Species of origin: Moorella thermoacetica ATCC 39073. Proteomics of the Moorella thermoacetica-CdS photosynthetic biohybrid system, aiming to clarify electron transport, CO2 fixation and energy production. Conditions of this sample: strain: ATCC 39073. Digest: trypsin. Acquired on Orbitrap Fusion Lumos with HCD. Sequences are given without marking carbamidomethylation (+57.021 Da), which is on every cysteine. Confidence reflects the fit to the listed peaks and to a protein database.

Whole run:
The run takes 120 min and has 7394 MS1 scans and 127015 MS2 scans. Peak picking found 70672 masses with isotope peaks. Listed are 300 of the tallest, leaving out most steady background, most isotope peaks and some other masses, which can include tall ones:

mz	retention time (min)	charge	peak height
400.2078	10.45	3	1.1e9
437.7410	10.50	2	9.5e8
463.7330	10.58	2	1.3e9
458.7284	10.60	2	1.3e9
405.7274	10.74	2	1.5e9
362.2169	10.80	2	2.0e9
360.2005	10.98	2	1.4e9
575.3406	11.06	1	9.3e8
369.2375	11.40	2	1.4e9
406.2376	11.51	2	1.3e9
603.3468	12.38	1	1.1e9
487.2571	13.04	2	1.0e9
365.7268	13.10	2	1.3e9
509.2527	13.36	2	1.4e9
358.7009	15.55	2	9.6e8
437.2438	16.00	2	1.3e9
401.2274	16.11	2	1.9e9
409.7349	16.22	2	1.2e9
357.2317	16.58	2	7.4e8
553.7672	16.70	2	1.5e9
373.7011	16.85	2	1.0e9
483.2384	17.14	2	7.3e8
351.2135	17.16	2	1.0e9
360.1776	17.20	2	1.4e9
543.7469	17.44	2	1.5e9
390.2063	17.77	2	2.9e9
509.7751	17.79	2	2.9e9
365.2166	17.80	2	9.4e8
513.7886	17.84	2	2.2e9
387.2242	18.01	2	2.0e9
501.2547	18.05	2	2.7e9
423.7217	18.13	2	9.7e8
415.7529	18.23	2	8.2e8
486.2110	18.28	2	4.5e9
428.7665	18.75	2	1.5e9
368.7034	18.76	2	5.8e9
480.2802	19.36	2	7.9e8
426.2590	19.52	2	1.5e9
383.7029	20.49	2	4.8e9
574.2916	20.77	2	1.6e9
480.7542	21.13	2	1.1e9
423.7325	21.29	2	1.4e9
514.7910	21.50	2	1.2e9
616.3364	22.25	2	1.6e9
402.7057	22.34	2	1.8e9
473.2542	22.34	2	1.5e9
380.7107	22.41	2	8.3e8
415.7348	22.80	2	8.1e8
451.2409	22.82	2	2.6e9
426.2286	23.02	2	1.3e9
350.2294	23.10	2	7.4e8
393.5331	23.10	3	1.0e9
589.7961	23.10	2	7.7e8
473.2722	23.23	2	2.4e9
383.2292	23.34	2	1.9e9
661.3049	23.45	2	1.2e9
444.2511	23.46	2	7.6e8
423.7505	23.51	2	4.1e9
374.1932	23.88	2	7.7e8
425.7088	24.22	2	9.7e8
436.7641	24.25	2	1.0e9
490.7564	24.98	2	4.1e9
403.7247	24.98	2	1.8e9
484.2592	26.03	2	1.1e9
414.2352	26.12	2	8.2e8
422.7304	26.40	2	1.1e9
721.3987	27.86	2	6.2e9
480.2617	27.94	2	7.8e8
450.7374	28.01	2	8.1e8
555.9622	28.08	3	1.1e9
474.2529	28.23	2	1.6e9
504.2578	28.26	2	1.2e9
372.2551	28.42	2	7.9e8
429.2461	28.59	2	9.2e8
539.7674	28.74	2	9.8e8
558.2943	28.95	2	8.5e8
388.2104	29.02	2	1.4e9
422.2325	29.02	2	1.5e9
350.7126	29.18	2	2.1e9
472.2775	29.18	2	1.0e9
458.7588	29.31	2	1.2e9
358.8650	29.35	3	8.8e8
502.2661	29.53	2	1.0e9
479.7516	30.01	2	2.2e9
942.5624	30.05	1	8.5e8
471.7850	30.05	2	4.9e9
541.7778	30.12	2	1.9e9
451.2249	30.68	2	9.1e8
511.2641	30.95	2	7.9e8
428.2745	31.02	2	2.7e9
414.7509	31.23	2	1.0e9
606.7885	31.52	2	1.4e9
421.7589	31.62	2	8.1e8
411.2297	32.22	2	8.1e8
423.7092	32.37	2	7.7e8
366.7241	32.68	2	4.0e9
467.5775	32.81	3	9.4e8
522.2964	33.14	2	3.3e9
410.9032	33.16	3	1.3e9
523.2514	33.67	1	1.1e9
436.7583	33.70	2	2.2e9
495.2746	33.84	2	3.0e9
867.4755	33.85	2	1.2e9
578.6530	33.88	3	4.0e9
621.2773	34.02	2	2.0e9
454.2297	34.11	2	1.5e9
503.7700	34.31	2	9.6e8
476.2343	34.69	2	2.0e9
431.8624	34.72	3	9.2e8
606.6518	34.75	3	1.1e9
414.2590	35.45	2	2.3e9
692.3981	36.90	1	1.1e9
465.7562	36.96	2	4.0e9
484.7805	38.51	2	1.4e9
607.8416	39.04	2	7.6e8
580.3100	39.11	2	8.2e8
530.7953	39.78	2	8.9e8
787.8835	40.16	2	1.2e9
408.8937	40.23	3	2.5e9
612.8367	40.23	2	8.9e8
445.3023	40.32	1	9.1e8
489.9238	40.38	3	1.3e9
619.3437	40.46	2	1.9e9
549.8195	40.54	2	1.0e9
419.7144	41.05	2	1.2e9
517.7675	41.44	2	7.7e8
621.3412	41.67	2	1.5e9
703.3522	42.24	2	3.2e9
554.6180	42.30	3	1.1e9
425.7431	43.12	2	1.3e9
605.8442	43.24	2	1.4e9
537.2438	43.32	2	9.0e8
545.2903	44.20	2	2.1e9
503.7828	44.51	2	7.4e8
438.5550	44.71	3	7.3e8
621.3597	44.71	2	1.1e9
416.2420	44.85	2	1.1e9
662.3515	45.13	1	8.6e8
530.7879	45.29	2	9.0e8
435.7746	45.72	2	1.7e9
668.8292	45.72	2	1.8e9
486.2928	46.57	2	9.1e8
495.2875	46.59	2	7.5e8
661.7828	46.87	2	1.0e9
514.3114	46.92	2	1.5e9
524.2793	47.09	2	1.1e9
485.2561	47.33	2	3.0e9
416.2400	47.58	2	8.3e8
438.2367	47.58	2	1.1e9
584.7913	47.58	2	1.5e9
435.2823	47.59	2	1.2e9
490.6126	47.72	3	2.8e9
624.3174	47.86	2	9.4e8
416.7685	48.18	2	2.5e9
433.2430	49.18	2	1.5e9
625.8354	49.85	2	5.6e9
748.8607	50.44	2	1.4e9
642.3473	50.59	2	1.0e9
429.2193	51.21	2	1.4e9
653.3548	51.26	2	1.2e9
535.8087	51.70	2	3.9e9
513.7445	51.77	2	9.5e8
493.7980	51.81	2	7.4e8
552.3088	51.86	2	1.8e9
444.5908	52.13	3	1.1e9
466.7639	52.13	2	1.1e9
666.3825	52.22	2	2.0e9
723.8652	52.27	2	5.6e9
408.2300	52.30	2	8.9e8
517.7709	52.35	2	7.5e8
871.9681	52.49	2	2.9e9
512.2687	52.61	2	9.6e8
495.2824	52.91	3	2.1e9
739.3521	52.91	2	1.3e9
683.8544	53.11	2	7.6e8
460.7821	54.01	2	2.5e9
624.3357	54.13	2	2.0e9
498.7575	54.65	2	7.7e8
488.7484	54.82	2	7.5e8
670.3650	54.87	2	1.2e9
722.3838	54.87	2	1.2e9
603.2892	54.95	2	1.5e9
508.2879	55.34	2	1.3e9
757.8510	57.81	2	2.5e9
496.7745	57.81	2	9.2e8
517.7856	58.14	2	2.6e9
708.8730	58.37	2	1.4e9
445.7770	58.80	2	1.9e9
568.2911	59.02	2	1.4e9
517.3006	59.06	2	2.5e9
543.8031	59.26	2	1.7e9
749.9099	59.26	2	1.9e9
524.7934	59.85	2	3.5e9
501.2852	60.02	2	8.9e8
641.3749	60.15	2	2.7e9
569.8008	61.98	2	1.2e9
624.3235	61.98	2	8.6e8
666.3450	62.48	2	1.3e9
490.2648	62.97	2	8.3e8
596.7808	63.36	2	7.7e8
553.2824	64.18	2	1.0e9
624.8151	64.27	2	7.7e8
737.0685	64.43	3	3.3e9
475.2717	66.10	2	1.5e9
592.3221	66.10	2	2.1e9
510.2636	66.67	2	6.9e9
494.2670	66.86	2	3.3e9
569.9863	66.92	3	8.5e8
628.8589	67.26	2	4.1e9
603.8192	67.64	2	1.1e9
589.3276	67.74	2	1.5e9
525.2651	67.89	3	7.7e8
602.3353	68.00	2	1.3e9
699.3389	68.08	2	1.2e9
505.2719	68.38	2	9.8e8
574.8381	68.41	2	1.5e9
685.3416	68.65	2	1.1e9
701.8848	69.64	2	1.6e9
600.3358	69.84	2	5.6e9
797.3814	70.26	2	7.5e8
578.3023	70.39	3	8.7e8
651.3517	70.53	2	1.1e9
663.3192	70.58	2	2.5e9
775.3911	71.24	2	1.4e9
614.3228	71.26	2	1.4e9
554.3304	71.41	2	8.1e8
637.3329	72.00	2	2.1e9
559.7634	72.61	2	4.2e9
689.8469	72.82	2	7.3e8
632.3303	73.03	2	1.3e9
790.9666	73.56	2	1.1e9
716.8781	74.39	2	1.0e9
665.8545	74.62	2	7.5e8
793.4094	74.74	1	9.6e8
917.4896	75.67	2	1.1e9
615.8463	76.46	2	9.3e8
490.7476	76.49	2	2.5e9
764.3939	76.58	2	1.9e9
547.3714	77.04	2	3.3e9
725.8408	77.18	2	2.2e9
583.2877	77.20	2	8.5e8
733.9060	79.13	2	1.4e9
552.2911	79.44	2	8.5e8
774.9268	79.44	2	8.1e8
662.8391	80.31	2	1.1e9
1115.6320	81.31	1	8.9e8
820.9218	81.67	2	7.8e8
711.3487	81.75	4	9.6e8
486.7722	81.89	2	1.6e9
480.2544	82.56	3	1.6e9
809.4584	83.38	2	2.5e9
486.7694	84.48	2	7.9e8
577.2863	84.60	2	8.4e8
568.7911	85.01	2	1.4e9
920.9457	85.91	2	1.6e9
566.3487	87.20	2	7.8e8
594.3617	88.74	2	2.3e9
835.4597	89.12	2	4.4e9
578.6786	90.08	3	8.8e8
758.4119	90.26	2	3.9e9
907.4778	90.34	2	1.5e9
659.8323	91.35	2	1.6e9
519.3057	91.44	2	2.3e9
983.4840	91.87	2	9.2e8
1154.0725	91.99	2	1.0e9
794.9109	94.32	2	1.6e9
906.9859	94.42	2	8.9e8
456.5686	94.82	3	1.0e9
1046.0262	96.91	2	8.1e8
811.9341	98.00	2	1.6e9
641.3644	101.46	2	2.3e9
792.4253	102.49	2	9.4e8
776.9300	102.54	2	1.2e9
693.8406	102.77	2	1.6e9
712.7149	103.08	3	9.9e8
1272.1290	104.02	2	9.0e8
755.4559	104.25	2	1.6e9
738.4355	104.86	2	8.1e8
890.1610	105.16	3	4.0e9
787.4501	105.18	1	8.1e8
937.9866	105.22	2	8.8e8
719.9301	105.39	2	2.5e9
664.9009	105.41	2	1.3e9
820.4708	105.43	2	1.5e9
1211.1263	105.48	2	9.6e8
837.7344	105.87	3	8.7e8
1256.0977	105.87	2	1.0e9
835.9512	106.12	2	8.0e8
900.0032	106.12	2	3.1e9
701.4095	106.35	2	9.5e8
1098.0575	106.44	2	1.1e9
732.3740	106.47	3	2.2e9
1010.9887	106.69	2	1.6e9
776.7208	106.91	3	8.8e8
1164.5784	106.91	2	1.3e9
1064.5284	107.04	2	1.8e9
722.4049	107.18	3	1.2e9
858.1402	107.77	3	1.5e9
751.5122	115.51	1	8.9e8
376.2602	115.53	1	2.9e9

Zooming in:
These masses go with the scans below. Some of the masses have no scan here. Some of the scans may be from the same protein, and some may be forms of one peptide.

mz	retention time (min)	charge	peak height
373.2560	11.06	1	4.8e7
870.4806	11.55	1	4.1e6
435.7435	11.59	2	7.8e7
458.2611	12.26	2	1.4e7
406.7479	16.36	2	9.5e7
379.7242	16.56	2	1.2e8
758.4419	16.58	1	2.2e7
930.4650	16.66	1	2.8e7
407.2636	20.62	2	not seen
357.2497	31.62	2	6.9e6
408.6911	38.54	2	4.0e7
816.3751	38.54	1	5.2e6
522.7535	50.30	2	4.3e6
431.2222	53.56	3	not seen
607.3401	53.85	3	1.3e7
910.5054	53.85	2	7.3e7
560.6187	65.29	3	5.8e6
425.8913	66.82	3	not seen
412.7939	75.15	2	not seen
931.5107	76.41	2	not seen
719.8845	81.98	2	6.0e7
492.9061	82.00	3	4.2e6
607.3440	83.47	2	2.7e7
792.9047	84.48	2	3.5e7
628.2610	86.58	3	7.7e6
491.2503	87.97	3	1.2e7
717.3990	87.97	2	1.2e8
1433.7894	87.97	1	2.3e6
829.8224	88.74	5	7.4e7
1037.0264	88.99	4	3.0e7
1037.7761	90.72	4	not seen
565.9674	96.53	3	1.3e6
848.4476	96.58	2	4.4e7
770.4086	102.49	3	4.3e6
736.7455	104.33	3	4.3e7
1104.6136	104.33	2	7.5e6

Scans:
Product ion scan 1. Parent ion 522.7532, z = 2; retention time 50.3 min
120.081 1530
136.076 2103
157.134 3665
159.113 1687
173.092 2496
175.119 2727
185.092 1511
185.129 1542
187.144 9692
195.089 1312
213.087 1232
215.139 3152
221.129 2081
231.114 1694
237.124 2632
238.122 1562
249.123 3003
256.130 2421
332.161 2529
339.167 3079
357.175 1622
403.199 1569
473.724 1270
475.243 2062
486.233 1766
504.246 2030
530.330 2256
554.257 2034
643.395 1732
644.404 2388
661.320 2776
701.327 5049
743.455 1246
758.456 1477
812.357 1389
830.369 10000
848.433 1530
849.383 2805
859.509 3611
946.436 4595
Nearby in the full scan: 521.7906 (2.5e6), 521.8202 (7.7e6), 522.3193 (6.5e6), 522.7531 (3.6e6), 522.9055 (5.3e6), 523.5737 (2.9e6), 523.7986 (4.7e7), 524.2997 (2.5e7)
Peak annotations: 120.081 [imm F]; 136.076 [imm Y]; 175.119 [y1]; 187.144 [a2]; 215.139 [b2]; 554.257 [y4]; 701.327 [y5]; 812.357 [y6-H2O]; 830.369 [y6]
Proposed peptide: TLEFTYDR
Confidence: almost certain
Runners-up: n/a
Protein: Prepilin-type N-terminal cleavage/methylation domain-containing protein (Moth_1547, Q2RI83)
Likely co-fragmented peptide: GHNSQPPGMWWNR [z=3] - 195.089 [b2]; 475.243 [y3]; 661.320 [y4]; 849.383 [y6]; 946.436 [y7]

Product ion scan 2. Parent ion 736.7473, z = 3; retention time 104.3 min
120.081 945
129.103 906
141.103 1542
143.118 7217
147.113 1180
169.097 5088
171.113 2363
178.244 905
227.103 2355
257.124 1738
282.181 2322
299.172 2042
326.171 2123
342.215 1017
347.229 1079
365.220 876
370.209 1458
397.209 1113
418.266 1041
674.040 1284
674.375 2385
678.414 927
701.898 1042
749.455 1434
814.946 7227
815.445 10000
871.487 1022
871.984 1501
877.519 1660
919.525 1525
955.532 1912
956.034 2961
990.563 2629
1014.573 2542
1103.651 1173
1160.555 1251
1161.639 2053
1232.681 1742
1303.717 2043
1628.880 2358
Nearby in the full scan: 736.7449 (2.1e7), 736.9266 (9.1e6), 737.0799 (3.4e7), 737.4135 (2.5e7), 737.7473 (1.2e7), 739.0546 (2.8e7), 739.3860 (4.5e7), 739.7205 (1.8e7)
Peak annotations: 120.081 [imm F]; 129.103 [y1-H2O]; 141.103 [int. PA-CO]; 143.118 [a2]; 147.113 [y1]; 169.097 [int. PA]; 171.113 [b2]; 227.103 [int. PE]; 282.181 [int. PAL]; 299.172 [b3]; 326.171 [int. PEV]; 347.229 [y3]; 397.209 [int. PEVA]; 418.266 [y4]; 678.414 [y6]; 701.898 [y13 2+]; 749.455 [y7]; 814.946 [y15 2+]; 815.445 [y15 2+ 13C]; 871.487 [y16 2+]; 871.984 [y16 2+ 13C]; 877.519 [y8]; 955.532 [y18 2+]; 956.034 [y18 2+ 13C]; 1014.573 [y9]; 1161.639 [y10]; 1232.681 [y11]; 1303.717 [y12]; 1628.880 [y15]
Proposed peptide: GIQPALPEVAAFHQAFLASLK
Confidence: almost certain
Runners-up: n/a
Protein: Heterodisulfide reductase, C subunit (Moth_1196, Q2RJ79)
Likely co-fragmented peptide: AANLIAGVFLLDQK [z=2] - 257.124 [b3]; 370.209 [b4]; 919.525 [y8]; 990.563 [y9]; 1103.651 [y10]

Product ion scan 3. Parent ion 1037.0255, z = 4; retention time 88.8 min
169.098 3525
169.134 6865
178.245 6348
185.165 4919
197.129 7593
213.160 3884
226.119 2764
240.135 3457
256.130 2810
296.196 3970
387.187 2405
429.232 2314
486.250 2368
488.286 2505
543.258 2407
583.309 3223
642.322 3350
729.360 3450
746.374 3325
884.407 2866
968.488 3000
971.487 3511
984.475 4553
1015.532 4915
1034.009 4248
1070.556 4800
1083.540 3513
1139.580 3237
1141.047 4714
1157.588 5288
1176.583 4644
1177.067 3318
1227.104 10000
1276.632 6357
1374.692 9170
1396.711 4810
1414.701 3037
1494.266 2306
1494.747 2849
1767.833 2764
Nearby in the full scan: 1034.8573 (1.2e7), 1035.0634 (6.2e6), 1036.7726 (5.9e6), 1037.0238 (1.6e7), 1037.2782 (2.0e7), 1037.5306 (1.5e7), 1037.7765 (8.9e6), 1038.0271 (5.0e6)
Peak annotations: 169.098 [int. PA]; 169.134 [int. PV-CO]; 185.165 [a2]; 197.129 [int. PV]; 213.160 [b2]; 226.119 [int. PQ]; 240.135 [int. PAA]; 256.130 [int. SPA]; 296.196 [b3-H2O]; 387.187 [int. VTAD]; 429.232 [b4]; 488.286 [y4]; 543.258 [int. PYGPQ]; 583.309 [int. PVVTAD]; 642.322 [int. PYGPQV]; 746.374 [b7]; 884.407 [y14 2+]; 971.487 [b9]; 984.475 [y16 2+]; 1015.532 [y8]; 1034.009 [y17 2+]; 1070.556 [b10]; 1083.540 [y18 2+]; 1139.580 [b11-H2O]; 1141.047 [y19 2+]; 1157.588 [b11]; 1176.583 [y20 2+]; 1227.104 [y21 2+]; 1276.632 [y22 2+]; 1374.692 [y24 2+]; 1396.711 [b14]; 1414.701 [y11]; 1494.266 [y27 2+]; 1767.833 [y14]
Proposed peptide: LVTDPYGPQVSPAAPVVTADVVTVSHEHFDHNYLNNIK at M+1
Confidence: highly likely
Runners-up: n/a
Protein: Zn-dependent hydrolases of the beta-lactamase fold protein (Moth_0731, Q2RKJ0)

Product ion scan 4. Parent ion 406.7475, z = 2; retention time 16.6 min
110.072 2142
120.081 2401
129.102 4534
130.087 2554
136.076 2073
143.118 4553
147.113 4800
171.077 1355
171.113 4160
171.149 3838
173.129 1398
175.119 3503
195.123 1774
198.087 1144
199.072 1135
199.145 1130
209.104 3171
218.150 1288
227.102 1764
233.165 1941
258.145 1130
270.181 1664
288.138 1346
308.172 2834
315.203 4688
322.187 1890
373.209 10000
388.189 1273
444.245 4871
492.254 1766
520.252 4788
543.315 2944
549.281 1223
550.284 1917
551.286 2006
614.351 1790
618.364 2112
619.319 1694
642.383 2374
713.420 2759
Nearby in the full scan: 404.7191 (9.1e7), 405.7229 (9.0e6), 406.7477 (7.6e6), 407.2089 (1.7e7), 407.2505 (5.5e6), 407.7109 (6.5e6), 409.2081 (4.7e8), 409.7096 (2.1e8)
Peak annotations: 129.102 [y1-H2O]; 130.087 [y1-NH3]; 143.118 [a2]; 147.113 [y1]; 171.113 [b2]; 258.145 [y2-H2O]; 270.181 [b3]; 373.209 [y3]; 444.245 [y4]; 543.315 [y5]; 642.383 [y6]; 713.420 [y7]
Proposed peptide: VAVVAPEK
Confidence: highly likely
Runners-up: n/a
Protein: 5'-nucleotidase SurE (surE, Q2RJD1)

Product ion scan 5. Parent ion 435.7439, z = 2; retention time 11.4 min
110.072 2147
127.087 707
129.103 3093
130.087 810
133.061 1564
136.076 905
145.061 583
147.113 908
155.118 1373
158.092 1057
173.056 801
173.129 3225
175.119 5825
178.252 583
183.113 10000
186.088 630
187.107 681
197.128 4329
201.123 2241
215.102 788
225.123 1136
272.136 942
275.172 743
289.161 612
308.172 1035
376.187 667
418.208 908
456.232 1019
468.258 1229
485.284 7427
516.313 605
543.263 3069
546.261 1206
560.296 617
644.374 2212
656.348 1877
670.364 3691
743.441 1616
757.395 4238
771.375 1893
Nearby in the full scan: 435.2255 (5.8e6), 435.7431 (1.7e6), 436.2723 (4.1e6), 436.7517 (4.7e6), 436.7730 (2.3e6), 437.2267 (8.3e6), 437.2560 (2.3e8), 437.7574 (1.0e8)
Peak annotations: 145.061 [int. SG]; 158.092 [y1-NH3]; 173.129 [a2]; 175.119 [y1]; 183.113 [b2-H2O]; 186.088 [int. GQ]; 197.128 [int. PV]; 201.123 [b2]; 272.136 [y2-NH3]; 289.161 [y2]; 468.258 [y4-NH3]; 485.284 [y4]; 670.364 [y6]; 757.395 [y7]
Proposed peptide: LSGQPVNR
Confidence: almost certain
Runners-up: n/a
Protein: Heterodisulfide reductase, C subunit (Moth_1196, Q2RJ79)
Likely co-fragmented peptide: VDLSSGHR [z=2] - 215.102 [b2]; 456.232 [y4]; 543.263 [y5]; 656.348 [y6]; 771.375 [y7]

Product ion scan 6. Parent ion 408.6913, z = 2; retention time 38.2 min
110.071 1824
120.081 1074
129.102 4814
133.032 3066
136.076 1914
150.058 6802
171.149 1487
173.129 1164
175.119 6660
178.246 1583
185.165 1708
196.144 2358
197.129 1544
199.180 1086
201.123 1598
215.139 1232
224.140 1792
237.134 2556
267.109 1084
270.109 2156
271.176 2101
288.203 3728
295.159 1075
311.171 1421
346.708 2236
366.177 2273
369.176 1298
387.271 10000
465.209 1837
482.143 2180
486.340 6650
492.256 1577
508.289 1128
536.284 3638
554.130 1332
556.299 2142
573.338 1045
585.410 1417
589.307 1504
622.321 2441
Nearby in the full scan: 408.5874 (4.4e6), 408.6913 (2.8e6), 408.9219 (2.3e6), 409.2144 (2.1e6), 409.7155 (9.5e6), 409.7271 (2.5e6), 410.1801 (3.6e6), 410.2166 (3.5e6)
Peak annotations: 110.071 [imm H]; 150.058 [y1]; 237.134 [b2]; 366.177 [b3]; 508.289 [a5]; 536.284 [b5]
Proposed peptide: VHELGMM
Confidence: highly likely
Runners-up: n/a
Protein: Heterodisulfide reductase, C subunit (Moth_1196, Q2RJ79)

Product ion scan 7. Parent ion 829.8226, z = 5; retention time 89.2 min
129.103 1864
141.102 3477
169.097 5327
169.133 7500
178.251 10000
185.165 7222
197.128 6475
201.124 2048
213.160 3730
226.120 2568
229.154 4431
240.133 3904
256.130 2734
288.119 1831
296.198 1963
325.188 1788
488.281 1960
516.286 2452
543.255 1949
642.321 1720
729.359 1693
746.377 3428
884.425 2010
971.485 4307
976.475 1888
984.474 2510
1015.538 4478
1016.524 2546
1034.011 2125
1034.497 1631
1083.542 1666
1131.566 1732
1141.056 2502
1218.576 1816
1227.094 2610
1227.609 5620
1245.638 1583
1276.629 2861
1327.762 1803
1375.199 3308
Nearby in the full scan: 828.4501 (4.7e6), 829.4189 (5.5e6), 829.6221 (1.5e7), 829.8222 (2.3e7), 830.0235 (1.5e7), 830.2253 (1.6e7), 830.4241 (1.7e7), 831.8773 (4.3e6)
Peak annotations: 129.103 [y1-H2O]; 185.165 [a2]; 213.160 [b2]; 240.133 [int. PAA]; 256.130 [int. SPA]; 288.119 [int. TAD]; 296.198 [b3-H2O]; 325.188 [int. PQV]; 488.281 [y4]; 543.255 [int. PYGPQ]; 746.377 [b7]; 884.425 [y14 2+]; 971.485 [b9]; 984.474 [y16 2+]; 1015.538 [y8]; 1034.011 [y17 2+]; 1083.542 [y18 2+]; 1141.056 [y19 2+]; 1218.576 [y21-NH3 2+]; 1227.094 [y21 2+]; 1276.629 [y22 2+]
Proposed peptide: LVTDPYGPQVSPAAPVVTADVVTVSHEHFDHNYLNNIK at M+1
Confidence: highly likely
Runners-up: n/a
Protein: Zn-dependent hydrolases of the beta-lactamase fold protein (Moth_0731, Q2RKJ0)

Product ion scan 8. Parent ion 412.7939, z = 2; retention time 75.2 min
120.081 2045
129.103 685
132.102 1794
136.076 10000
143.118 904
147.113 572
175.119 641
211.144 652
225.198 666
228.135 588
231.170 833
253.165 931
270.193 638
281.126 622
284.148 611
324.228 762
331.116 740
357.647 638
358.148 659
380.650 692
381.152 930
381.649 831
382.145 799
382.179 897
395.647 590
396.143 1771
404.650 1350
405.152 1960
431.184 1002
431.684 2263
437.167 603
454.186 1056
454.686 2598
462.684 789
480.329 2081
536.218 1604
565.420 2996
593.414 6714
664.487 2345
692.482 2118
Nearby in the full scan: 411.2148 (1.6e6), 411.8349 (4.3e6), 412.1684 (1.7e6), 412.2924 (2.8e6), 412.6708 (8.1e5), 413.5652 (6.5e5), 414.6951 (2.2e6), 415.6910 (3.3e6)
Peak annotations: none made
Proposed peptide: no confident match

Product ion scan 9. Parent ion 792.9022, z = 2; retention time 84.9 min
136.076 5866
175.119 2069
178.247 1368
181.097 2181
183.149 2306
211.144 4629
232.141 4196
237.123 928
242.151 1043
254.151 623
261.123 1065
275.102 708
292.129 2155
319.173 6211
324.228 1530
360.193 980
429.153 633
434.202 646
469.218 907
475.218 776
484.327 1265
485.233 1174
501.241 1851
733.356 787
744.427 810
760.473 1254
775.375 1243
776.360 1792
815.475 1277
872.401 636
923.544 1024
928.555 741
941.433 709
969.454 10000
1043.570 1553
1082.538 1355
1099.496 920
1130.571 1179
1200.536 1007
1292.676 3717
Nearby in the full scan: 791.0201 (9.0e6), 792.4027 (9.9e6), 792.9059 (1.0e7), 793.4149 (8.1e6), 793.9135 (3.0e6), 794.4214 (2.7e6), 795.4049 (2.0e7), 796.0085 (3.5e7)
Peak annotations: 136.076 [imm Y]; 175.119 [y1]; 183.149 [int. PL-CO]; 211.144 [int. PL]; 232.141 [y2]; 275.102 [b2-NH3]; 292.129 [b2]; 324.228 [int. PLL]; 469.218 [int. PGWQ]; 485.233 [y9 2+]; 501.241 [y5]; 872.401 [y8]; 969.454 [y9]; 1082.538 [y10]; 1292.676 [y12]
Proposed peptide: YQPLLPGWQPGDGR at M+1
Confidence: highly likely
Runners-up: n/a
Protein: Hydroxyneurosporene synthase (CrtC) (Moth_1148, Q2RJC7)

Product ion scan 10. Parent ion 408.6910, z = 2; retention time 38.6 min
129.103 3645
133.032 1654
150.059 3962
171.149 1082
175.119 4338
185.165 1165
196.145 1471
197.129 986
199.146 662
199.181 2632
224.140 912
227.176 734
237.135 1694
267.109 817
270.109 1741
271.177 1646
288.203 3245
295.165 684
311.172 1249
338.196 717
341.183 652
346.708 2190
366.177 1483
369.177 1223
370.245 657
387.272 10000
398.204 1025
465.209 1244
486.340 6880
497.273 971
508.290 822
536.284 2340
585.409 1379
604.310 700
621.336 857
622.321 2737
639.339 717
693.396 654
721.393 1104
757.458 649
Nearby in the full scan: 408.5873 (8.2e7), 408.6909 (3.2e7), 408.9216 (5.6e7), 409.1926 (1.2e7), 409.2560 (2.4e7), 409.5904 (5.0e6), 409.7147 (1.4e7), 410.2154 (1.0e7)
Peak annotations: 150.059 [y1]; 237.135 [b2]; 366.177 [b3]; 508.290 [a5]; 536.284 [b5]
Proposed peptide: VHELGMM
Confidence: about even
Runners-up: n/a
Protein: Heterodisulfide reductase, C subunit (Moth_1196, Q2RJ79), if the peptide is right

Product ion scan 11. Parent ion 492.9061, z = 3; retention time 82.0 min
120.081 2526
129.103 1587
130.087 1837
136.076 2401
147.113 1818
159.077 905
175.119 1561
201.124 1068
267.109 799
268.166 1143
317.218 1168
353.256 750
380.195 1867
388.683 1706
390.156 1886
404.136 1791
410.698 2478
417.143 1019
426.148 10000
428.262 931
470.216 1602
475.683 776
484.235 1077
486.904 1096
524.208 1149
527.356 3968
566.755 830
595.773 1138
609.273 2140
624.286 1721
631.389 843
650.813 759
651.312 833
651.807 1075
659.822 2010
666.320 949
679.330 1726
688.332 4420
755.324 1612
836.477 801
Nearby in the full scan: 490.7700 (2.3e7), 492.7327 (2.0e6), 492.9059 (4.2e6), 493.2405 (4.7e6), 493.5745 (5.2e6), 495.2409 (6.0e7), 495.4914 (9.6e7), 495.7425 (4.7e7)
Peak annotations: 120.081 [imm F]; 129.103 [y1-H2O]; 130.087 [y1-NH3]; 136.076 [imm Y]; 147.113 [y1]; 159.077 [b2]; 268.166 [int. PLG]; 317.218 [y3]; 486.904 [precursor-H2O 3+]; 527.356 [y5]; 650.813 [y11-H2O 2+]; 651.312 [y11-NH3 2+]; 659.822 [y11 2+]; 679.330 [y12-H2O 2+]; 688.332 [y12 2+]
Proposed peptide: TGTYFQDVPLGLK plus a calcium ion in place of two protons (+37.947 Da), site not determined
Confidence: about even
Runners-up: n/a
Protein: Heterodisulfide reductase, C subunit (Moth_1196, Q2RJ79), if the peptide is right

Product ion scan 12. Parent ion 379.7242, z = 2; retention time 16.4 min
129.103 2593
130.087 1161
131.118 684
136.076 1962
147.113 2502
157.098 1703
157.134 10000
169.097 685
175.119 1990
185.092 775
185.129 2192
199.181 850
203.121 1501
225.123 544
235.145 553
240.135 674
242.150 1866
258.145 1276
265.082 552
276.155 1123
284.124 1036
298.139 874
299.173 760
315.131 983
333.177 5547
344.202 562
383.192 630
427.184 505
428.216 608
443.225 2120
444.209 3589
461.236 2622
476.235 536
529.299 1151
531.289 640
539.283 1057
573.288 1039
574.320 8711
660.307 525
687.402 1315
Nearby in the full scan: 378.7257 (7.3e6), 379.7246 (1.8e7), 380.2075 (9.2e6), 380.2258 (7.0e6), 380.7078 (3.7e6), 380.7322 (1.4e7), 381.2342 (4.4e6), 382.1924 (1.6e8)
Peak annotations: 129.103 [y1-H2O]; 130.087 [y1-NH3]; 147.113 [y1]; 157.134 [a2]; 185.129 [b2]; 242.150 [int. LQ]; 258.145 [y2-H2O]; 276.155 [y2]; 299.173 [int. LQG]; 315.131 [int. QGE]; 333.177 [y3]; 344.202 [y6 2+]; 428.216 [int. LQGE]; 443.225 [y4-H2O]; 444.209 [y4-NH3]; 461.236 [y4]; 574.320 [y5]; 687.402 [y6]
Proposed peptide: ALLQGEK
Confidence: almost certain
Runners-up: n/a
Protein: Heterodisulfide reductase, C subunit (Moth_1196, Q2RJ79)

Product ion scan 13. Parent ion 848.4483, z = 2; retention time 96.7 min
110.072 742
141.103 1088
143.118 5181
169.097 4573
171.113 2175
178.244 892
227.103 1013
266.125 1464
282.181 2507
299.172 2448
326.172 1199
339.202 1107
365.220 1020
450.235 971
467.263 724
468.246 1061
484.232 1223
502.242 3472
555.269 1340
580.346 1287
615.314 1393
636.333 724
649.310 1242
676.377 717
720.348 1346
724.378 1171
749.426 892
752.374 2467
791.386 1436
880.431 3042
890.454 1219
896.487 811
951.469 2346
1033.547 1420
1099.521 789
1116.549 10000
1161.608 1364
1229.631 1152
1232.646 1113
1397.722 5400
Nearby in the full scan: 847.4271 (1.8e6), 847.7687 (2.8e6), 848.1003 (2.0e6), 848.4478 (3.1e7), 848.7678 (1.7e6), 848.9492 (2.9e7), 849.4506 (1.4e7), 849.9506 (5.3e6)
Relative to scan 2, the neutral mass is about 512.34 Da lighter. Shared peaks include that scan's b2 and b3. Shifted by that mass: that scan's y9 to 502.242 (y4 here), y10 to 649.310 (y5 here), y11 to 720.348 (y6 here), y12 to 791.386 (y7 here), y15 to 1116.549 (y10 here).
Peak annotations: 110.072 [imm H]; 141.103 [int. PA-CO]; 143.118 [a2]; 169.097 [int. PA]; 171.113 [b2]; 227.103 [int. PE]; 266.125 [int. HQ]; 282.181 [int. PAL]; 299.172 [b3]; 326.172 [int. PEV]; 339.202 [int. IQP]; 450.235 [b5-NH3]; 467.263 [b5]; 468.246 [int. PEVAA]; 484.232 [y4-H2O]; 502.242 [y4]; 580.346 [b6]; 615.314 [y11 2+]; 649.310 [y5]; 720.348 [y6]; 791.386 [y7]; 890.454 [y8]; 1099.521 [y10-NH3]; 1116.549 [y10]; 1229.631 [y11]; 1397.722 [y13]
Proposed peptide: GIQPALPEVAAFHQAF
Confidence: almost certain
Runners-up: n/a
Protein: Heterodisulfide reductase, C subunit (Moth_1196, Q2RJ79)

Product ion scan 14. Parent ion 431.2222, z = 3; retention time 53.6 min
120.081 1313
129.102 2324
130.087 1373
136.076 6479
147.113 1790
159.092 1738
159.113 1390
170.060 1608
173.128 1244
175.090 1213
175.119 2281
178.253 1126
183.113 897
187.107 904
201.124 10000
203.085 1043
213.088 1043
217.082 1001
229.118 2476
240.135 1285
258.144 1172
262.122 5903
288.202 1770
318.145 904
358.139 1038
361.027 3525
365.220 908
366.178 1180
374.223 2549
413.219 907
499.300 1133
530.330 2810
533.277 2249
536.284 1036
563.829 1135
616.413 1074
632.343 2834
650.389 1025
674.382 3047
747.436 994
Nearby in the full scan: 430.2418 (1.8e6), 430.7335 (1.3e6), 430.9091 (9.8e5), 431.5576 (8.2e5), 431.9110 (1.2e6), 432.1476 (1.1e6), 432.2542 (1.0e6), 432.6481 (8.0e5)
Peak annotations: 120.081 [imm F]; 129.102 [y1-H2O]; 130.087 [y1-NH3]; 147.113 [y1]; 183.113 [y3 2+]; 240.135 [b4 2+]; 365.220 [y3]; 366.178 [b3]; 536.284 [b5]
Proposed peptide: VHELGM(ox)MIAFK
Confidence: about even
Runners-up: VHELGMM(ox)IAFK, about even
The fragments leave the site open.
Protein: Heterodisulfide reductase, C subunit (Moth_1196, Q2RJ79)

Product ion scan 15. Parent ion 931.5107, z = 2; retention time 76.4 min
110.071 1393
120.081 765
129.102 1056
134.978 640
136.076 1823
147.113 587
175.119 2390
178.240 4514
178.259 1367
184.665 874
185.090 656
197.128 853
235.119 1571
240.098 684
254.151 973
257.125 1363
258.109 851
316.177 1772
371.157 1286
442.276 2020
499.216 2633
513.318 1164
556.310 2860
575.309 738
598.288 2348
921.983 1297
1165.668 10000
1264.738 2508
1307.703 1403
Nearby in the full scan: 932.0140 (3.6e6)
Peak annotations: 175.119 [y1]; 197.128 [int. VP]; 240.098 [int. EQ-H2O]; 257.125 [int. QQ]; 258.109 [int. EQ]; 371.157 [b3]; 442.276 [y4]; 499.216 [b4]; 513.318 [y5]; 598.288 [b5]; 1165.668 [y11]; 1264.738 [y12]
Proposed peptide: (ac)-AEQQVVPSQQLVAPVAR
Confidence: highly likely
Runners-up: n/a
Protein: Heterodisulfide reductase, C subunit (Moth_1196, Q2RJ79)

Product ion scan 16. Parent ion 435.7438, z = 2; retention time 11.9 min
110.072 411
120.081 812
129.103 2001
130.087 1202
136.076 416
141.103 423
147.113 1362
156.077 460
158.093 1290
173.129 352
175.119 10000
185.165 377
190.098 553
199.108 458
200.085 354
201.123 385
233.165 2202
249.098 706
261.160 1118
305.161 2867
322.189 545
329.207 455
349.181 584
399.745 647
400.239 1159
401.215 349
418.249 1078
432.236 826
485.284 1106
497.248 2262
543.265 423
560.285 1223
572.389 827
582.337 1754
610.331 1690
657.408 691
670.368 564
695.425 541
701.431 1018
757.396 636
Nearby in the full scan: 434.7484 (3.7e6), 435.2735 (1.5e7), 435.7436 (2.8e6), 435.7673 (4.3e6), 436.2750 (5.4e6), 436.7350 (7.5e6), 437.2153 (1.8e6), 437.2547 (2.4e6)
The same precursor as scan 5 and at about the same time. The peaks in common include scan 5's b2, y1, y4, y6 and y7.
Peak annotations: 158.093 [y1-NH3]; 173.129 [a2]; 175.119 [y1]; 201.123 [b2]; 485.284 [y4]; 670.368 [y6]; 757.396 [y7]
Proposed peptide: LSGQPVNR
Confidence: highly likely
Runners-up: n/a
Protein: Heterodisulfide reductase, C subunit (Moth_1196, Q2RJ79)

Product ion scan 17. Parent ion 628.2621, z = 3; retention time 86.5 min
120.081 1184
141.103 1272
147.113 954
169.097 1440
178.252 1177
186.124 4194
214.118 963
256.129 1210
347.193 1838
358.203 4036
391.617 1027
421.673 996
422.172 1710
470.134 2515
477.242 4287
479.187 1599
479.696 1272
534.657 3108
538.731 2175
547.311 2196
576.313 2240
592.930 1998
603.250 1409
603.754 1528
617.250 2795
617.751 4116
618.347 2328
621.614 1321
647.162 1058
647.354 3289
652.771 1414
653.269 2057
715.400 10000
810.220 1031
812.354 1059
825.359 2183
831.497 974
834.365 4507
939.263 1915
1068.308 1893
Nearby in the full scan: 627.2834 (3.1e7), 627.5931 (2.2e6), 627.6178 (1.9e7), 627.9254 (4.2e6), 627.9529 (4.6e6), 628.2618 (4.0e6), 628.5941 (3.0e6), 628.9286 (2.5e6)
Peak annotations: none made
Proposed peptide: no reliable match

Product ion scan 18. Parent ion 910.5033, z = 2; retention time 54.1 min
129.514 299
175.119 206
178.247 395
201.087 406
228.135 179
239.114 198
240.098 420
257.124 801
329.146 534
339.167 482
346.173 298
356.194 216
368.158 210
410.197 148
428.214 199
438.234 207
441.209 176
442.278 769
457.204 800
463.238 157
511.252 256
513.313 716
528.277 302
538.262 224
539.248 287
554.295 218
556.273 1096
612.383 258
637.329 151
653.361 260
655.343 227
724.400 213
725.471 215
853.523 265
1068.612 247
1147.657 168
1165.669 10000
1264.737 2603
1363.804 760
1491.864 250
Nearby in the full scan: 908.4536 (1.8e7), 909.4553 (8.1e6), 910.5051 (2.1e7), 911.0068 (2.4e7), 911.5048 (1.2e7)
Relative to scan 15, this peptide measures about 42.01 Da lighter. Shared peaks include that scan's y1, y4, y5, y11 and y12. Shifted by that mass: scan 15's b3 to 329.146, b4 to 457.204, b5 to 556.273.
Peak annotations: 175.119 [y1]; 201.087 [b2]; 228.135 [int. QV]; 257.124 [int. QQ]; 329.146 [b3]; 356.194 [int. QQV]; 441.209 [int. PSQQ]; 442.278 [y4]; 457.204 [b4]; 513.313 [y5]; 528.277 [a5]; 538.262 [b5-H2O]; 539.248 [b5-NH3]; 554.295 [int. PSQQL]; 556.273 [b5]; 612.383 [y6]; 637.329 [b6-H2O]; 653.361 [int. PSQQLV]; 655.343 [b6]; 725.471 [y7]; 853.523 [y8]; 1068.612 [y10]; 1147.657 [y11-H2O]; 1165.669 [y11]; 1264.737 [y12]; 1363.804 [y13]; 1491.864 [y14]
Proposed peptide: AEQQVVPSQQLVAPVAR
Confidence: almost certain
Runners-up: n/a
Protein: Heterodisulfide reductase, C subunit (Moth_1196, Q2RJ79)

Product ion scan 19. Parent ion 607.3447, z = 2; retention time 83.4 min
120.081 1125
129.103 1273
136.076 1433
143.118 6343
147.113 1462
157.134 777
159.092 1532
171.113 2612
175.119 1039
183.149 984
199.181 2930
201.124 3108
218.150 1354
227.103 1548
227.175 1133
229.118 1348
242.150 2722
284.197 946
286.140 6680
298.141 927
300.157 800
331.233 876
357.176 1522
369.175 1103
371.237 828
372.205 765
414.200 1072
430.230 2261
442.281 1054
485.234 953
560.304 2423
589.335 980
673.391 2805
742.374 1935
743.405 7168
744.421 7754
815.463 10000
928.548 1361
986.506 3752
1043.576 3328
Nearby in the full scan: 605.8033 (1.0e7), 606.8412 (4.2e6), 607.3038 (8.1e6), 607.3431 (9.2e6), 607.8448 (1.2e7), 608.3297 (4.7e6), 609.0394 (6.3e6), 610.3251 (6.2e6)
Peak annotations: 129.103 [y1-H2O]; 143.118 [a2]; 147.113 [y1]; 171.113 [b2]; 201.124 [int. ID-CO]; 229.118 [int. ID]; 286.140 [b3]; 300.157 [int. DIA]; 331.233 [y3]; 414.200 [int. AIND]; 560.304 [y5]; 673.391 [y6]; 744.421 [y7]; 815.463 [y8]; 928.548 [y9]; 1043.576 [y10]
Proposed peptide: GIDIAAINDALK
Confidence: almost certain
Runners-up: n/a
Protein: Heterodisulfide reductase, C subunit (Moth_1196, Q2RJ79)

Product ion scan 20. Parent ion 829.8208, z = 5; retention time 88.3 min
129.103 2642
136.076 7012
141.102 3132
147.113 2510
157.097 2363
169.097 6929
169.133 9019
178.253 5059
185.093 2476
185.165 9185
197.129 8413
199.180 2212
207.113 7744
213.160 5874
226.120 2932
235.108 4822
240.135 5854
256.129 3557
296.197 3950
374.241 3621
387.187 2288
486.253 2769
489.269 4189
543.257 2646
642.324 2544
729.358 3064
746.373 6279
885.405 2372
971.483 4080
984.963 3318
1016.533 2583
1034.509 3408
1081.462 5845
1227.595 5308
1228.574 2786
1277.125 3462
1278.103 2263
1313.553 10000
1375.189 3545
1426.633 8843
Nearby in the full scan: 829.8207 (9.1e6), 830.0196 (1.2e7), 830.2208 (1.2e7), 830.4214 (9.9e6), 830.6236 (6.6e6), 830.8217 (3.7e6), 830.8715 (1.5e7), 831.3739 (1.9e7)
Peak annotations: 129.103 [y1-H2O]; 136.076 [imm Y]; 147.113 [y1]; 185.165 [a2]; 213.160 [b2]; 240.135 [int. PAA]; 256.129 [int. SPA]; 296.197 [b3-H2O]; 374.241 [y3]; 387.187 [int. VTAD]; 489.269 [y4]; 543.257 [int. PYGPQ]; 642.324 [int. PYGPQV]; 746.373 [b7]; 971.483 [b9]; 984.963 [y16 2+]; 1016.533 [y8]; 1034.509 [y17 2+]; 1227.595 [y21 2+]; 1277.125 [y22 2+]; 1375.189 [y24 2+]
Proposed peptide: LVTDPYGPQVSPAAPVVTADVVTVSHEHFDHNYLDNIK
Confidence: highly likely
Runners-up: n/a
Protein: Metal-dependent hydrolase (MOTE_21100, A0A1J5P2Y8, Neomoorella thermoacetica)

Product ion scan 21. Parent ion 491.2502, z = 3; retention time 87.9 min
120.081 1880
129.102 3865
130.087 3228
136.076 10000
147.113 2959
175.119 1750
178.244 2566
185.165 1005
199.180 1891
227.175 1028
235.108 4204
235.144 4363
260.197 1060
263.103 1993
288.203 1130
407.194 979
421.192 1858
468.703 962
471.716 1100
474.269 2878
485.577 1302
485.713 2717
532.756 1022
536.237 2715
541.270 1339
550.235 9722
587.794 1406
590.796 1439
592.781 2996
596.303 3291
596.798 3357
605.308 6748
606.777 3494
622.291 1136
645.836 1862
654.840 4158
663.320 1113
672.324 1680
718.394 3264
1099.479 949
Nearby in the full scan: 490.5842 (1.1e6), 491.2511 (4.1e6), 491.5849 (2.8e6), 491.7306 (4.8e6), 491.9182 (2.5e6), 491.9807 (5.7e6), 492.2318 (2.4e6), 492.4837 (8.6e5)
Peak annotations: 129.102 [y1-H2O]; 130.087 [y1-NH3]; 136.076 [imm Y]; 147.113 [y1]; 199.180 [int. LL-CO]; 227.175 [int. LL]; 235.144 [a2]; 260.197 [y2]; 485.577 [precursor-NH3 3+]; 532.756 [y9-NH3 2+]; 541.270 [y9 2+]; 596.303 [y10-H2O 2+]; 596.798 [y10-NH3 2+]; 605.308 [y10 2+]; 645.836 [y11-H2O 2+]; 654.840 [y11 2+]
Proposed peptide: YVQLGLEEELLK plus a calcium ion in place of two protons (+37.947 Da), site not determined
Confidence: highly likely
Runners-up: n/a
Protein: Heterodisulfide reductase, C subunit (Moth_1196, Q2RJ79)

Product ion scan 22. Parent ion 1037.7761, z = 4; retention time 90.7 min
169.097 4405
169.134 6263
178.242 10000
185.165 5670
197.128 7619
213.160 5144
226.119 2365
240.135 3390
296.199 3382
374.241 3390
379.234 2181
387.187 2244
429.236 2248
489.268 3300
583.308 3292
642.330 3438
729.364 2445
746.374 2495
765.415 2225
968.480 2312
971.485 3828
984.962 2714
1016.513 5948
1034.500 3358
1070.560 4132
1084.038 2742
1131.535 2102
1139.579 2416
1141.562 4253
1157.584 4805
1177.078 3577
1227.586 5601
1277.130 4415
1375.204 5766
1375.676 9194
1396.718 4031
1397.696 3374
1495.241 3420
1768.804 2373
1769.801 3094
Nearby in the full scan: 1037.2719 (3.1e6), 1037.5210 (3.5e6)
Peak annotations: 169.097 [int. PA]; 169.134 [int. PV-CO]; 185.165 [a2]; 197.128 [int. PV]; 213.160 [b2]; 226.119 [int. PQ]; 240.135 [int. PAA]; 296.199 [b3-H2O]; 374.241 [y3]; 387.187 [int. VTAD]; 429.236 [b4]; 489.268 [y4]; 583.308 [int. PVVTAD]; 642.330 [int. PYGPQV]; 746.374 [b7]; 765.415 [y6]; 971.485 [b9]; 984.962 [y16 2+]; 1016.513 [y8]; 1034.500 [y17 2+]; 1070.560 [b10]; 1084.038 [y18 2+]; 1131.535 [y9]; 1139.579 [b11-H2O]; 1141.562 [y19 2+]; 1157.584 [b11]; 1177.078 [y20 2+]; 1227.586 [y21 2+]; 1277.130 [y22 2+]; 1375.204 [y24 2+]; 1396.718 [b14]; 1768.804 [y14]; 1769.801 [y14 13C]
Proposed peptide: LVTDPYGPQVSPAAPVVTADVVTVSHEHFDHNYLDNIK at M+3
Confidence: almost certain
Runners-up: n/a
Protein: Metal-dependent hydrolase (MOTE_21100, A0A1J5P2Y8, Neomoorella thermoacetica)

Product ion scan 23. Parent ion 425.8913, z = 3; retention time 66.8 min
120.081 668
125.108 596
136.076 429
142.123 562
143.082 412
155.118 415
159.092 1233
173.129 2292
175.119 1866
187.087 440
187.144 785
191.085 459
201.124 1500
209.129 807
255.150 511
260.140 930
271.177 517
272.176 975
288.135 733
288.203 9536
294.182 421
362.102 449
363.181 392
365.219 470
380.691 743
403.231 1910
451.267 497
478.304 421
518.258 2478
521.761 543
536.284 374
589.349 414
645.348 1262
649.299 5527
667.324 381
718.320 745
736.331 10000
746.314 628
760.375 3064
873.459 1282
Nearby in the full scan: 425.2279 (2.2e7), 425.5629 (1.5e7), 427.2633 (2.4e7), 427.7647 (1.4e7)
Peak annotations: 120.081 [imm F]; 294.182 [y2]; 365.219 [y3]; 478.304 [y4]; 536.284 [b5]; 667.324 [b6]
Proposed peptide: VHELGMMIAFK
Confidence: highly likely
Runners-up: n/a
Protein: Heterodisulfide reductase, C subunit (Moth_1196, Q2RJ79)

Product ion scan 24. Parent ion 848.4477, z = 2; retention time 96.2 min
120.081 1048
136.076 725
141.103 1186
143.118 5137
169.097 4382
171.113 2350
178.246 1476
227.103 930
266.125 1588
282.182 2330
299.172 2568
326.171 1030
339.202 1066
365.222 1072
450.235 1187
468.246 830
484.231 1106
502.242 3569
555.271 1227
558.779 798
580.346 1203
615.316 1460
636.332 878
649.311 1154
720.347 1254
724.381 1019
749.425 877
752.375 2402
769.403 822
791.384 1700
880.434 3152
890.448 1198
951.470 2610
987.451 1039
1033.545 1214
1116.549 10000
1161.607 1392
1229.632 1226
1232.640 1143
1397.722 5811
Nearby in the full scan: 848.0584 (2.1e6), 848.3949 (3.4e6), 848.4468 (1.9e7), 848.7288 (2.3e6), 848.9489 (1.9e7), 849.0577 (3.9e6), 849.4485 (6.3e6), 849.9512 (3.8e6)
Same precursor as scan 13. Shared peaks include that scan's y5, y6, y7, y8, y10, y11, y11 2+ and y13.
Peak annotations: 120.081 [imm F]; 141.103 [int. PA-CO]; 143.118 [a2]; 169.097 [int. PA]; 171.113 [b2]; 227.103 [int. PE]; 266.125 [int. HQ]; 282.182 [int. PAL]; 299.172 [b3]; 326.171 [int. PEV]; 339.202 [int. IQP]; 450.235 [b5-NH3]; 468.246 [int. PEVAA]; 484.231 [y4-H2O]; 502.242 [y4]; 558.779 [y10 2+]; 580.346 [b6]; 615.316 [y11 2+]; 649.311 [y5]; 720.347 [y6]; 791.384 [y7]; 890.448 [y8]; 1116.549 [y10]; 1229.632 [y11]; 1397.722 [y13]
Proposed peptide: GIQPALPEVAAFHQAF
Confidence: almost certain
Runners-up: n/a
Protein: Heterodisulfide reductase, C subunit (Moth_1196, Q2RJ79)

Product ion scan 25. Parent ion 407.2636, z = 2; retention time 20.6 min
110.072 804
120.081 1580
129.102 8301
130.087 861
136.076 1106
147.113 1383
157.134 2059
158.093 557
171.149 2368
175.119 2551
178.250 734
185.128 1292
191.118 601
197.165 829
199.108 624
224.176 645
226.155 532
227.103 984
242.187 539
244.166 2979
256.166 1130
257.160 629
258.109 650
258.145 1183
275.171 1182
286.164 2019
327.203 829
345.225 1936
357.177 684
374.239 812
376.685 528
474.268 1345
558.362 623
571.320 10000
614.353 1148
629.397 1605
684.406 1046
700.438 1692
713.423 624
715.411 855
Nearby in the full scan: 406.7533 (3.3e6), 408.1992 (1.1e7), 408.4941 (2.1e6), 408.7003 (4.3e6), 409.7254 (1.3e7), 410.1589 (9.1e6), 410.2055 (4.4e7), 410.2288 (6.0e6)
Peak annotations: 129.102 [y1-H2O]; 130.087 [y1-NH3]; 147.113 [y1]; 157.134 [a2]; 185.128 [b2]; 244.166 [y4 2+]; 256.166 [b3]; 257.160 [y2-H2O]; 258.145 [y2-NH3]; 275.171 [y2]; 327.203 [b4]; 374.239 [y3]; 558.362 [y5]; 629.397 [y6]; 700.438 [y7]
Proposed peptide: IAAALVQK
Confidence: almost certain
Runners-up: n/a
Protein: PHP-like protein (Moth_1085, Q2RJJ0)

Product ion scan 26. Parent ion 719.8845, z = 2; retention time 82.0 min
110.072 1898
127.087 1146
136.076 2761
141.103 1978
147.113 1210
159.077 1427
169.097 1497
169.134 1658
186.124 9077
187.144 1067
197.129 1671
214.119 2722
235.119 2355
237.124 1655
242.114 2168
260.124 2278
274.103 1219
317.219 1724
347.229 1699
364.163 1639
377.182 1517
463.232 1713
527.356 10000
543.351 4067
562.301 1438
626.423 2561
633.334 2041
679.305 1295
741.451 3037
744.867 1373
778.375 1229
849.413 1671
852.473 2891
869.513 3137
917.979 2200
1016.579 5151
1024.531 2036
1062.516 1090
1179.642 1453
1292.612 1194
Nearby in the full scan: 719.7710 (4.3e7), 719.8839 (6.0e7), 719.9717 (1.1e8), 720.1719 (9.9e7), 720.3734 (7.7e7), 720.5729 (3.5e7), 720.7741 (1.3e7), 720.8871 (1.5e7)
Peak annotations: 136.076 [imm Y]; 147.113 [y1]; 159.077 [b2]; 169.134 [int. VP-CO]; 197.129 [int. VP]; 242.114 [b3-H2O]; 260.124 [b3]; 317.219 [y3]; 527.356 [y5]; 626.423 [y6]; 741.451 [y7]; 869.513 [y8]; 1016.579 [y9]; 1179.642 [y10]
Proposed peptide: TGTYFQDVPLGLK
Confidence: almost certain
Runners-up: n/a
Protein: Heterodisulfide reductase, C subunit (Moth_1196, Q2RJ79)

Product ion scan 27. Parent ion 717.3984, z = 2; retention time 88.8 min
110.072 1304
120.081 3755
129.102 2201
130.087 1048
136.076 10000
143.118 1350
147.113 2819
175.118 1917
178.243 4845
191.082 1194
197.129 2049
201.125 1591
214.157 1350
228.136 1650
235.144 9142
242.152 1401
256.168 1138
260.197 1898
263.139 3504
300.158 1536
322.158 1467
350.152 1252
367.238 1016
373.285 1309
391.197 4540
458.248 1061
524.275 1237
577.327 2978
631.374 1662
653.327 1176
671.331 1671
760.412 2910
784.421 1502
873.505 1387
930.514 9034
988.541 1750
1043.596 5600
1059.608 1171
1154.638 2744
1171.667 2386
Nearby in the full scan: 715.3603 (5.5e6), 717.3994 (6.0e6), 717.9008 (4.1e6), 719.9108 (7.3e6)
Peak annotations: 129.102 [y1-H2O]; 130.087 [y1-NH3]; 136.076 [imm Y]; 147.113 [y1]; 214.157 [int. QL-CO]; 228.136 [int. VQ]; 235.144 [a2]; 242.152 [int. QL]; 260.197 [y2]; 263.139 [b2]; 300.158 [int. GLE]; 373.285 [y3]; 391.197 [b3]; 577.327 [y10-H2O 2+]; 631.374 [y5]; 760.412 [y6]; 873.505 [y7]; 930.514 [y8]; 1043.596 [y9]; 1154.638 [y10-NH3]; 1171.667 [y10]
Proposed peptide: YVQLGLEEELLK
Confidence: almost certain
Runners-up: n/a
Protein: Heterodisulfide reductase, C subunit (Moth_1196, Q2RJ79)

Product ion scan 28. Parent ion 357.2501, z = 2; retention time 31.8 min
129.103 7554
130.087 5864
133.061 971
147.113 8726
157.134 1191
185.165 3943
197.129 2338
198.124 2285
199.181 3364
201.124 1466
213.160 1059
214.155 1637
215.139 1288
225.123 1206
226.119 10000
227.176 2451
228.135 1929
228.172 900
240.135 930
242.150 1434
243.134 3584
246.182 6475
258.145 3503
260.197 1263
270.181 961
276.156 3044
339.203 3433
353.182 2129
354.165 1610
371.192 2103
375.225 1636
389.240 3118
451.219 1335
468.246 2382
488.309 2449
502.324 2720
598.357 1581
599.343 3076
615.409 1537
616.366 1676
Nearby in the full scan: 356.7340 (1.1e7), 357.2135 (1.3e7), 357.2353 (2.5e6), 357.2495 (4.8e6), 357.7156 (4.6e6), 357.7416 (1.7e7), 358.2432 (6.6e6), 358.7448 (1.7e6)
Peak annotations: 129.103 [y1-H2O]; 130.087 [y1-NH3]; 147.113 [y1]; 157.134 [a2]; 214.155 [a3]; 228.172 [y2-H2O]; 242.150 [b3]; 246.182 [y2]
Proposed peptide: LAGLLVK
Confidence: about even
Runners-up: LLGGLLK, less likely
Another sequence also explains some of the peaks.

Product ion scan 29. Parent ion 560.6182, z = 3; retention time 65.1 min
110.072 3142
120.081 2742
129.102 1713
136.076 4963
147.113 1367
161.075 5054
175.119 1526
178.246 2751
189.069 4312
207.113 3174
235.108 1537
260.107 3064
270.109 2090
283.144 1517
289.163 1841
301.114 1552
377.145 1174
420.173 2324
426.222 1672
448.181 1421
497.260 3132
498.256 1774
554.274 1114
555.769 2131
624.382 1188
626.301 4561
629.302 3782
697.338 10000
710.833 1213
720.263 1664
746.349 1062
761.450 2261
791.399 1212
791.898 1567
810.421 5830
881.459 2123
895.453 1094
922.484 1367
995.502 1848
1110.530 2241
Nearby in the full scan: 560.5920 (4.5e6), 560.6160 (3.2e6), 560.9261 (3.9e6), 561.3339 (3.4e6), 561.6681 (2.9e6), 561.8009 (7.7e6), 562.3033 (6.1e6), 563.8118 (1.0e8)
Peak annotations: 110.072 [imm H]; 120.081 [imm F]; 129.102 [y1-H2O]; 147.113 [y1]; 270.109 [b3]; 554.274 [precursor-H2O 3+]; 624.382 [y5]; 720.263 [b7]; 761.450 [y6]; 791.399 [y14 2+]; 791.898 [y14 2+ 13C]
Proposed peptide: PGDMGFDVVHLNLHK at M+1
Confidence: highly likely
Runners-up: n/a

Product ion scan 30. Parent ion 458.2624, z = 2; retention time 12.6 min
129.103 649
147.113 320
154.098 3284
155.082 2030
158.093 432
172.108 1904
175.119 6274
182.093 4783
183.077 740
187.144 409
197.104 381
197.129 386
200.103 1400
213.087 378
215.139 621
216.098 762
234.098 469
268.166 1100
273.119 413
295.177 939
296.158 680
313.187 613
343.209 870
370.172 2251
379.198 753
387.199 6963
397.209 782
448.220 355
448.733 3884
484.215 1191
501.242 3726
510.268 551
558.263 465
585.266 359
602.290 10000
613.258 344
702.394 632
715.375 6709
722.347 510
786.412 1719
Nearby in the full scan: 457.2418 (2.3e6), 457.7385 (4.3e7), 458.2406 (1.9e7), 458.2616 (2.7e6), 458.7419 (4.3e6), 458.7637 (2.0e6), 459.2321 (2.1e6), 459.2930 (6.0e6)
Peak annotations: 158.093 [y1-NH3]; 175.119 [y1]; 197.104 [b2-NH3]; 702.394 [y6]
Proposed peptide: GRPAYVPR
Confidence: highly likely
Runners-up: n/a
Protein: PHP-like protein (Moth_1085, Q2RJJ0)
Likely co-fragmented peptide: QAITNPDR [z=2] - 200.103 [b2]; 313.187 [b3]; 387.199 [y3]; 501.242 [y4]; 602.290 [y5]; 715.375 [y6]; 786.412 [y7]

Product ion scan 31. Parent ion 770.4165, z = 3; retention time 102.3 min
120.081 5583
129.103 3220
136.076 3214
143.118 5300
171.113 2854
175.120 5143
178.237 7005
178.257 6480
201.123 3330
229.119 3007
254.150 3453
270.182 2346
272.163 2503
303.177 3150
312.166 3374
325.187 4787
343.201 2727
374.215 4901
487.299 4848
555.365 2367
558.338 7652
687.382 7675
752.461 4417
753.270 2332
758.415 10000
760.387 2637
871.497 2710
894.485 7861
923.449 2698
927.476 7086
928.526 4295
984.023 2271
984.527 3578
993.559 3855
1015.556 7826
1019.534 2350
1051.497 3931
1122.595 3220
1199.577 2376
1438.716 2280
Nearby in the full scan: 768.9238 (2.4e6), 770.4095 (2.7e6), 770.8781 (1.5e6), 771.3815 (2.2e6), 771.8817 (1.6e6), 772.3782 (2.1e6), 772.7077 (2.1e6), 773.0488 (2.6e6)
Peak annotations: 143.118 [a2]; 171.113 [b2]; 175.120 [y1]; 201.123 [int. TV]; 254.150 [b3-H2O]; 272.163 [b3]; 303.177 [y3]; 325.187 [b4-H2O]; 343.201 [b4]; 374.215 [y4]; 487.299 [y5]; 558.338 [y6]; 687.382 [y7]; 758.415 [y8]; 871.497 [y9]; 927.476 [y19 2+]; 928.526 [y10]; 984.023 [y20 2+]; 984.527 [y20 2+ 13C]; 1015.556 [y11]; 1019.534 [y21 2+]; 1438.716 [b15]
Proposed peptide: GLTALGITDHDTVSGLAEALAAGR
Confidence: highly likely
Runners-up: n/a
Protein: PHP-like protein (Moth_1085, Q2RJJ0)

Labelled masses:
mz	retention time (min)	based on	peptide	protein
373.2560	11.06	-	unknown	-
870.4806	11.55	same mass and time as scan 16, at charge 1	LSGQPVNR	Heterodisulfide reductase, C subunit (Q2RJ79)
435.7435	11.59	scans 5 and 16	LSGQPVNR	Heterodisulfide reductase, C subunit (Q2RJ79)
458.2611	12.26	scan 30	GRPAYVPR	PHP-like protein (Q2RJJ0)
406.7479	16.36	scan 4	VAVVAPEK	surE
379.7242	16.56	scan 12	ALLQGEK	Heterodisulfide reductase, C subunit (Q2RJ79)
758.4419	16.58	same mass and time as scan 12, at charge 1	ALLQGEK	Heterodisulfide reductase, C subunit (Q2RJ79)
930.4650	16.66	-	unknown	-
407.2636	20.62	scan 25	IAAALVQK	PHP-like protein (Q2RJJ0)
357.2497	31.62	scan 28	LAGLLVK (only a guess)	-
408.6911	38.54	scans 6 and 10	VHELGMM	Heterodisulfide reductase, C subunit (Q2RJ79)
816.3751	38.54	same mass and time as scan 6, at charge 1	VHELGMM	Heterodisulfide reductase, C subunit (Q2RJ79)
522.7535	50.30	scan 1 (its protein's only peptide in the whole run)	TLEFTYDR	Prepilin-type N-terminal cleavage/methylation domain-containing protein (Q2RI83) (rests on one peptide)
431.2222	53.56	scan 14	VHELGM(ox)MIAFK (site uncertain)	Heterodisulfide reductase, C subunit (Q2RJ79)
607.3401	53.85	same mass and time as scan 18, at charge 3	AEQQVVPSQQLVAPVAR	Heterodisulfide reductase, C subunit (Q2RJ79)
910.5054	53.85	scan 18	AEQQVVPSQQLVAPVAR	Heterodisulfide reductase, C subunit (Q2RJ79)
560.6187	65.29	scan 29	PGDMGFDVVHLNLHK at M+1	-
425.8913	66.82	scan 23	VHELGMMIAFK	Heterodisulfide reductase, C subunit (Q2RJ79)
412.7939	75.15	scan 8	unknown	-
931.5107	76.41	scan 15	(ac)-AEQQVVPSQQLVAPVAR	Heterodisulfide reductase, C subunit (Q2RJ79)
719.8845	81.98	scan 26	TGTYFQDVPLGLK	Heterodisulfide reductase, C subunit (Q2RJ79)
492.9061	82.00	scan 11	TGTYFQDVPLGLK, carrying a calcium ion in place of two protons (+37.947 Da) at an undetermined site (only a guess)	Heterodisulfide reductase, C subunit (Q2RJ79), if the peptide is right
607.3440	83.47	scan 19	GIDIAAINDALK	Heterodisulfide reductase, C subunit (Q2RJ79)
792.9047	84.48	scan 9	YQPLLPGWQPGDGR at M+1	Hydroxyneurosporene synthase (CrtC) (Q2RJC7)
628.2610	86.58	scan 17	unknown	-
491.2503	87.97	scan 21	YVQLGLEEELLK with a calcium ion in place of two protons (+37.947 Da) (unlocalised)	Heterodisulfide reductase, C subunit (Q2RJ79)
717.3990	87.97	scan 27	YVQLGLEEELLK	Heterodisulfide reductase, C subunit (Q2RJ79)
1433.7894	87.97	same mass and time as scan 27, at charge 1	YVQLGLEEELLK	Heterodisulfide reductase, C subunit (Q2RJ79)
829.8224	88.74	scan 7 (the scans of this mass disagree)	LVTDPYGPQVSPAAPVVTADVVTVSHEHFDHNYLNNIK at M+1	Zn-dependent hydrolases of the beta-lactamase fold protein (Q2RKJ0)
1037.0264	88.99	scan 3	LVTDPYGPQVSPAAPVVTADVVTVSHEHFDHNYLNNIK at M+1	Zn-dependent hydrolases of the beta-lactamase fold protein (Q2RKJ0)
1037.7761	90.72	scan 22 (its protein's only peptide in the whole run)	LVTDPYGPQVSPAAPVVTADVVTVSHEHFDHNYLDNIK at M+3	Metal-dependent hydrolase (A0A1J5P2Y8) (rests on one peptide)
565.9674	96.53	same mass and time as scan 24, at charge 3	GIQPALPEVAAFHQAF	Heterodisulfide reductase, C subunit (Q2RJ79)
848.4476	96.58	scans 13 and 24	GIQPALPEVAAFHQAF	Heterodisulfide reductase, C subunit (Q2RJ79)
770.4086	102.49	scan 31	GLTALGITDHDTVSGLAEALAAGR	PHP-like protein (Q2RJJ0)
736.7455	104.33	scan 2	GIQPALPEVAAFHQAFLASLK	Heterodisulfide reductase, C subunit (Q2RJ79)
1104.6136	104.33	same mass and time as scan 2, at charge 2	GIQPALPEVAAFHQAFLASLK	Heterodisulfide reductase, C subunit (Q2RJ79)

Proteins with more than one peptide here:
- Scans 2, 5, 6, 12, 13, 14, 15, 16, 18, 19, 21, 23, 24, 26 and 27: 10 peptides of Heterodisulfide reductase, C subunit (Moth_1196, Q2RJ79). These scans cover residues 2-26, 53-64, 84-95, 102-122, 127-137, 140-152 and 174-180 of its 184 residues. Scans 10 and 11 may belong here too.
- Scans 25, 30 and 31: 3 peptides of PHP-like protein (Moth_1085, Q2RJJ0). These scans cover residues 31-54, 137-144 and 161-168 of its 280 residues.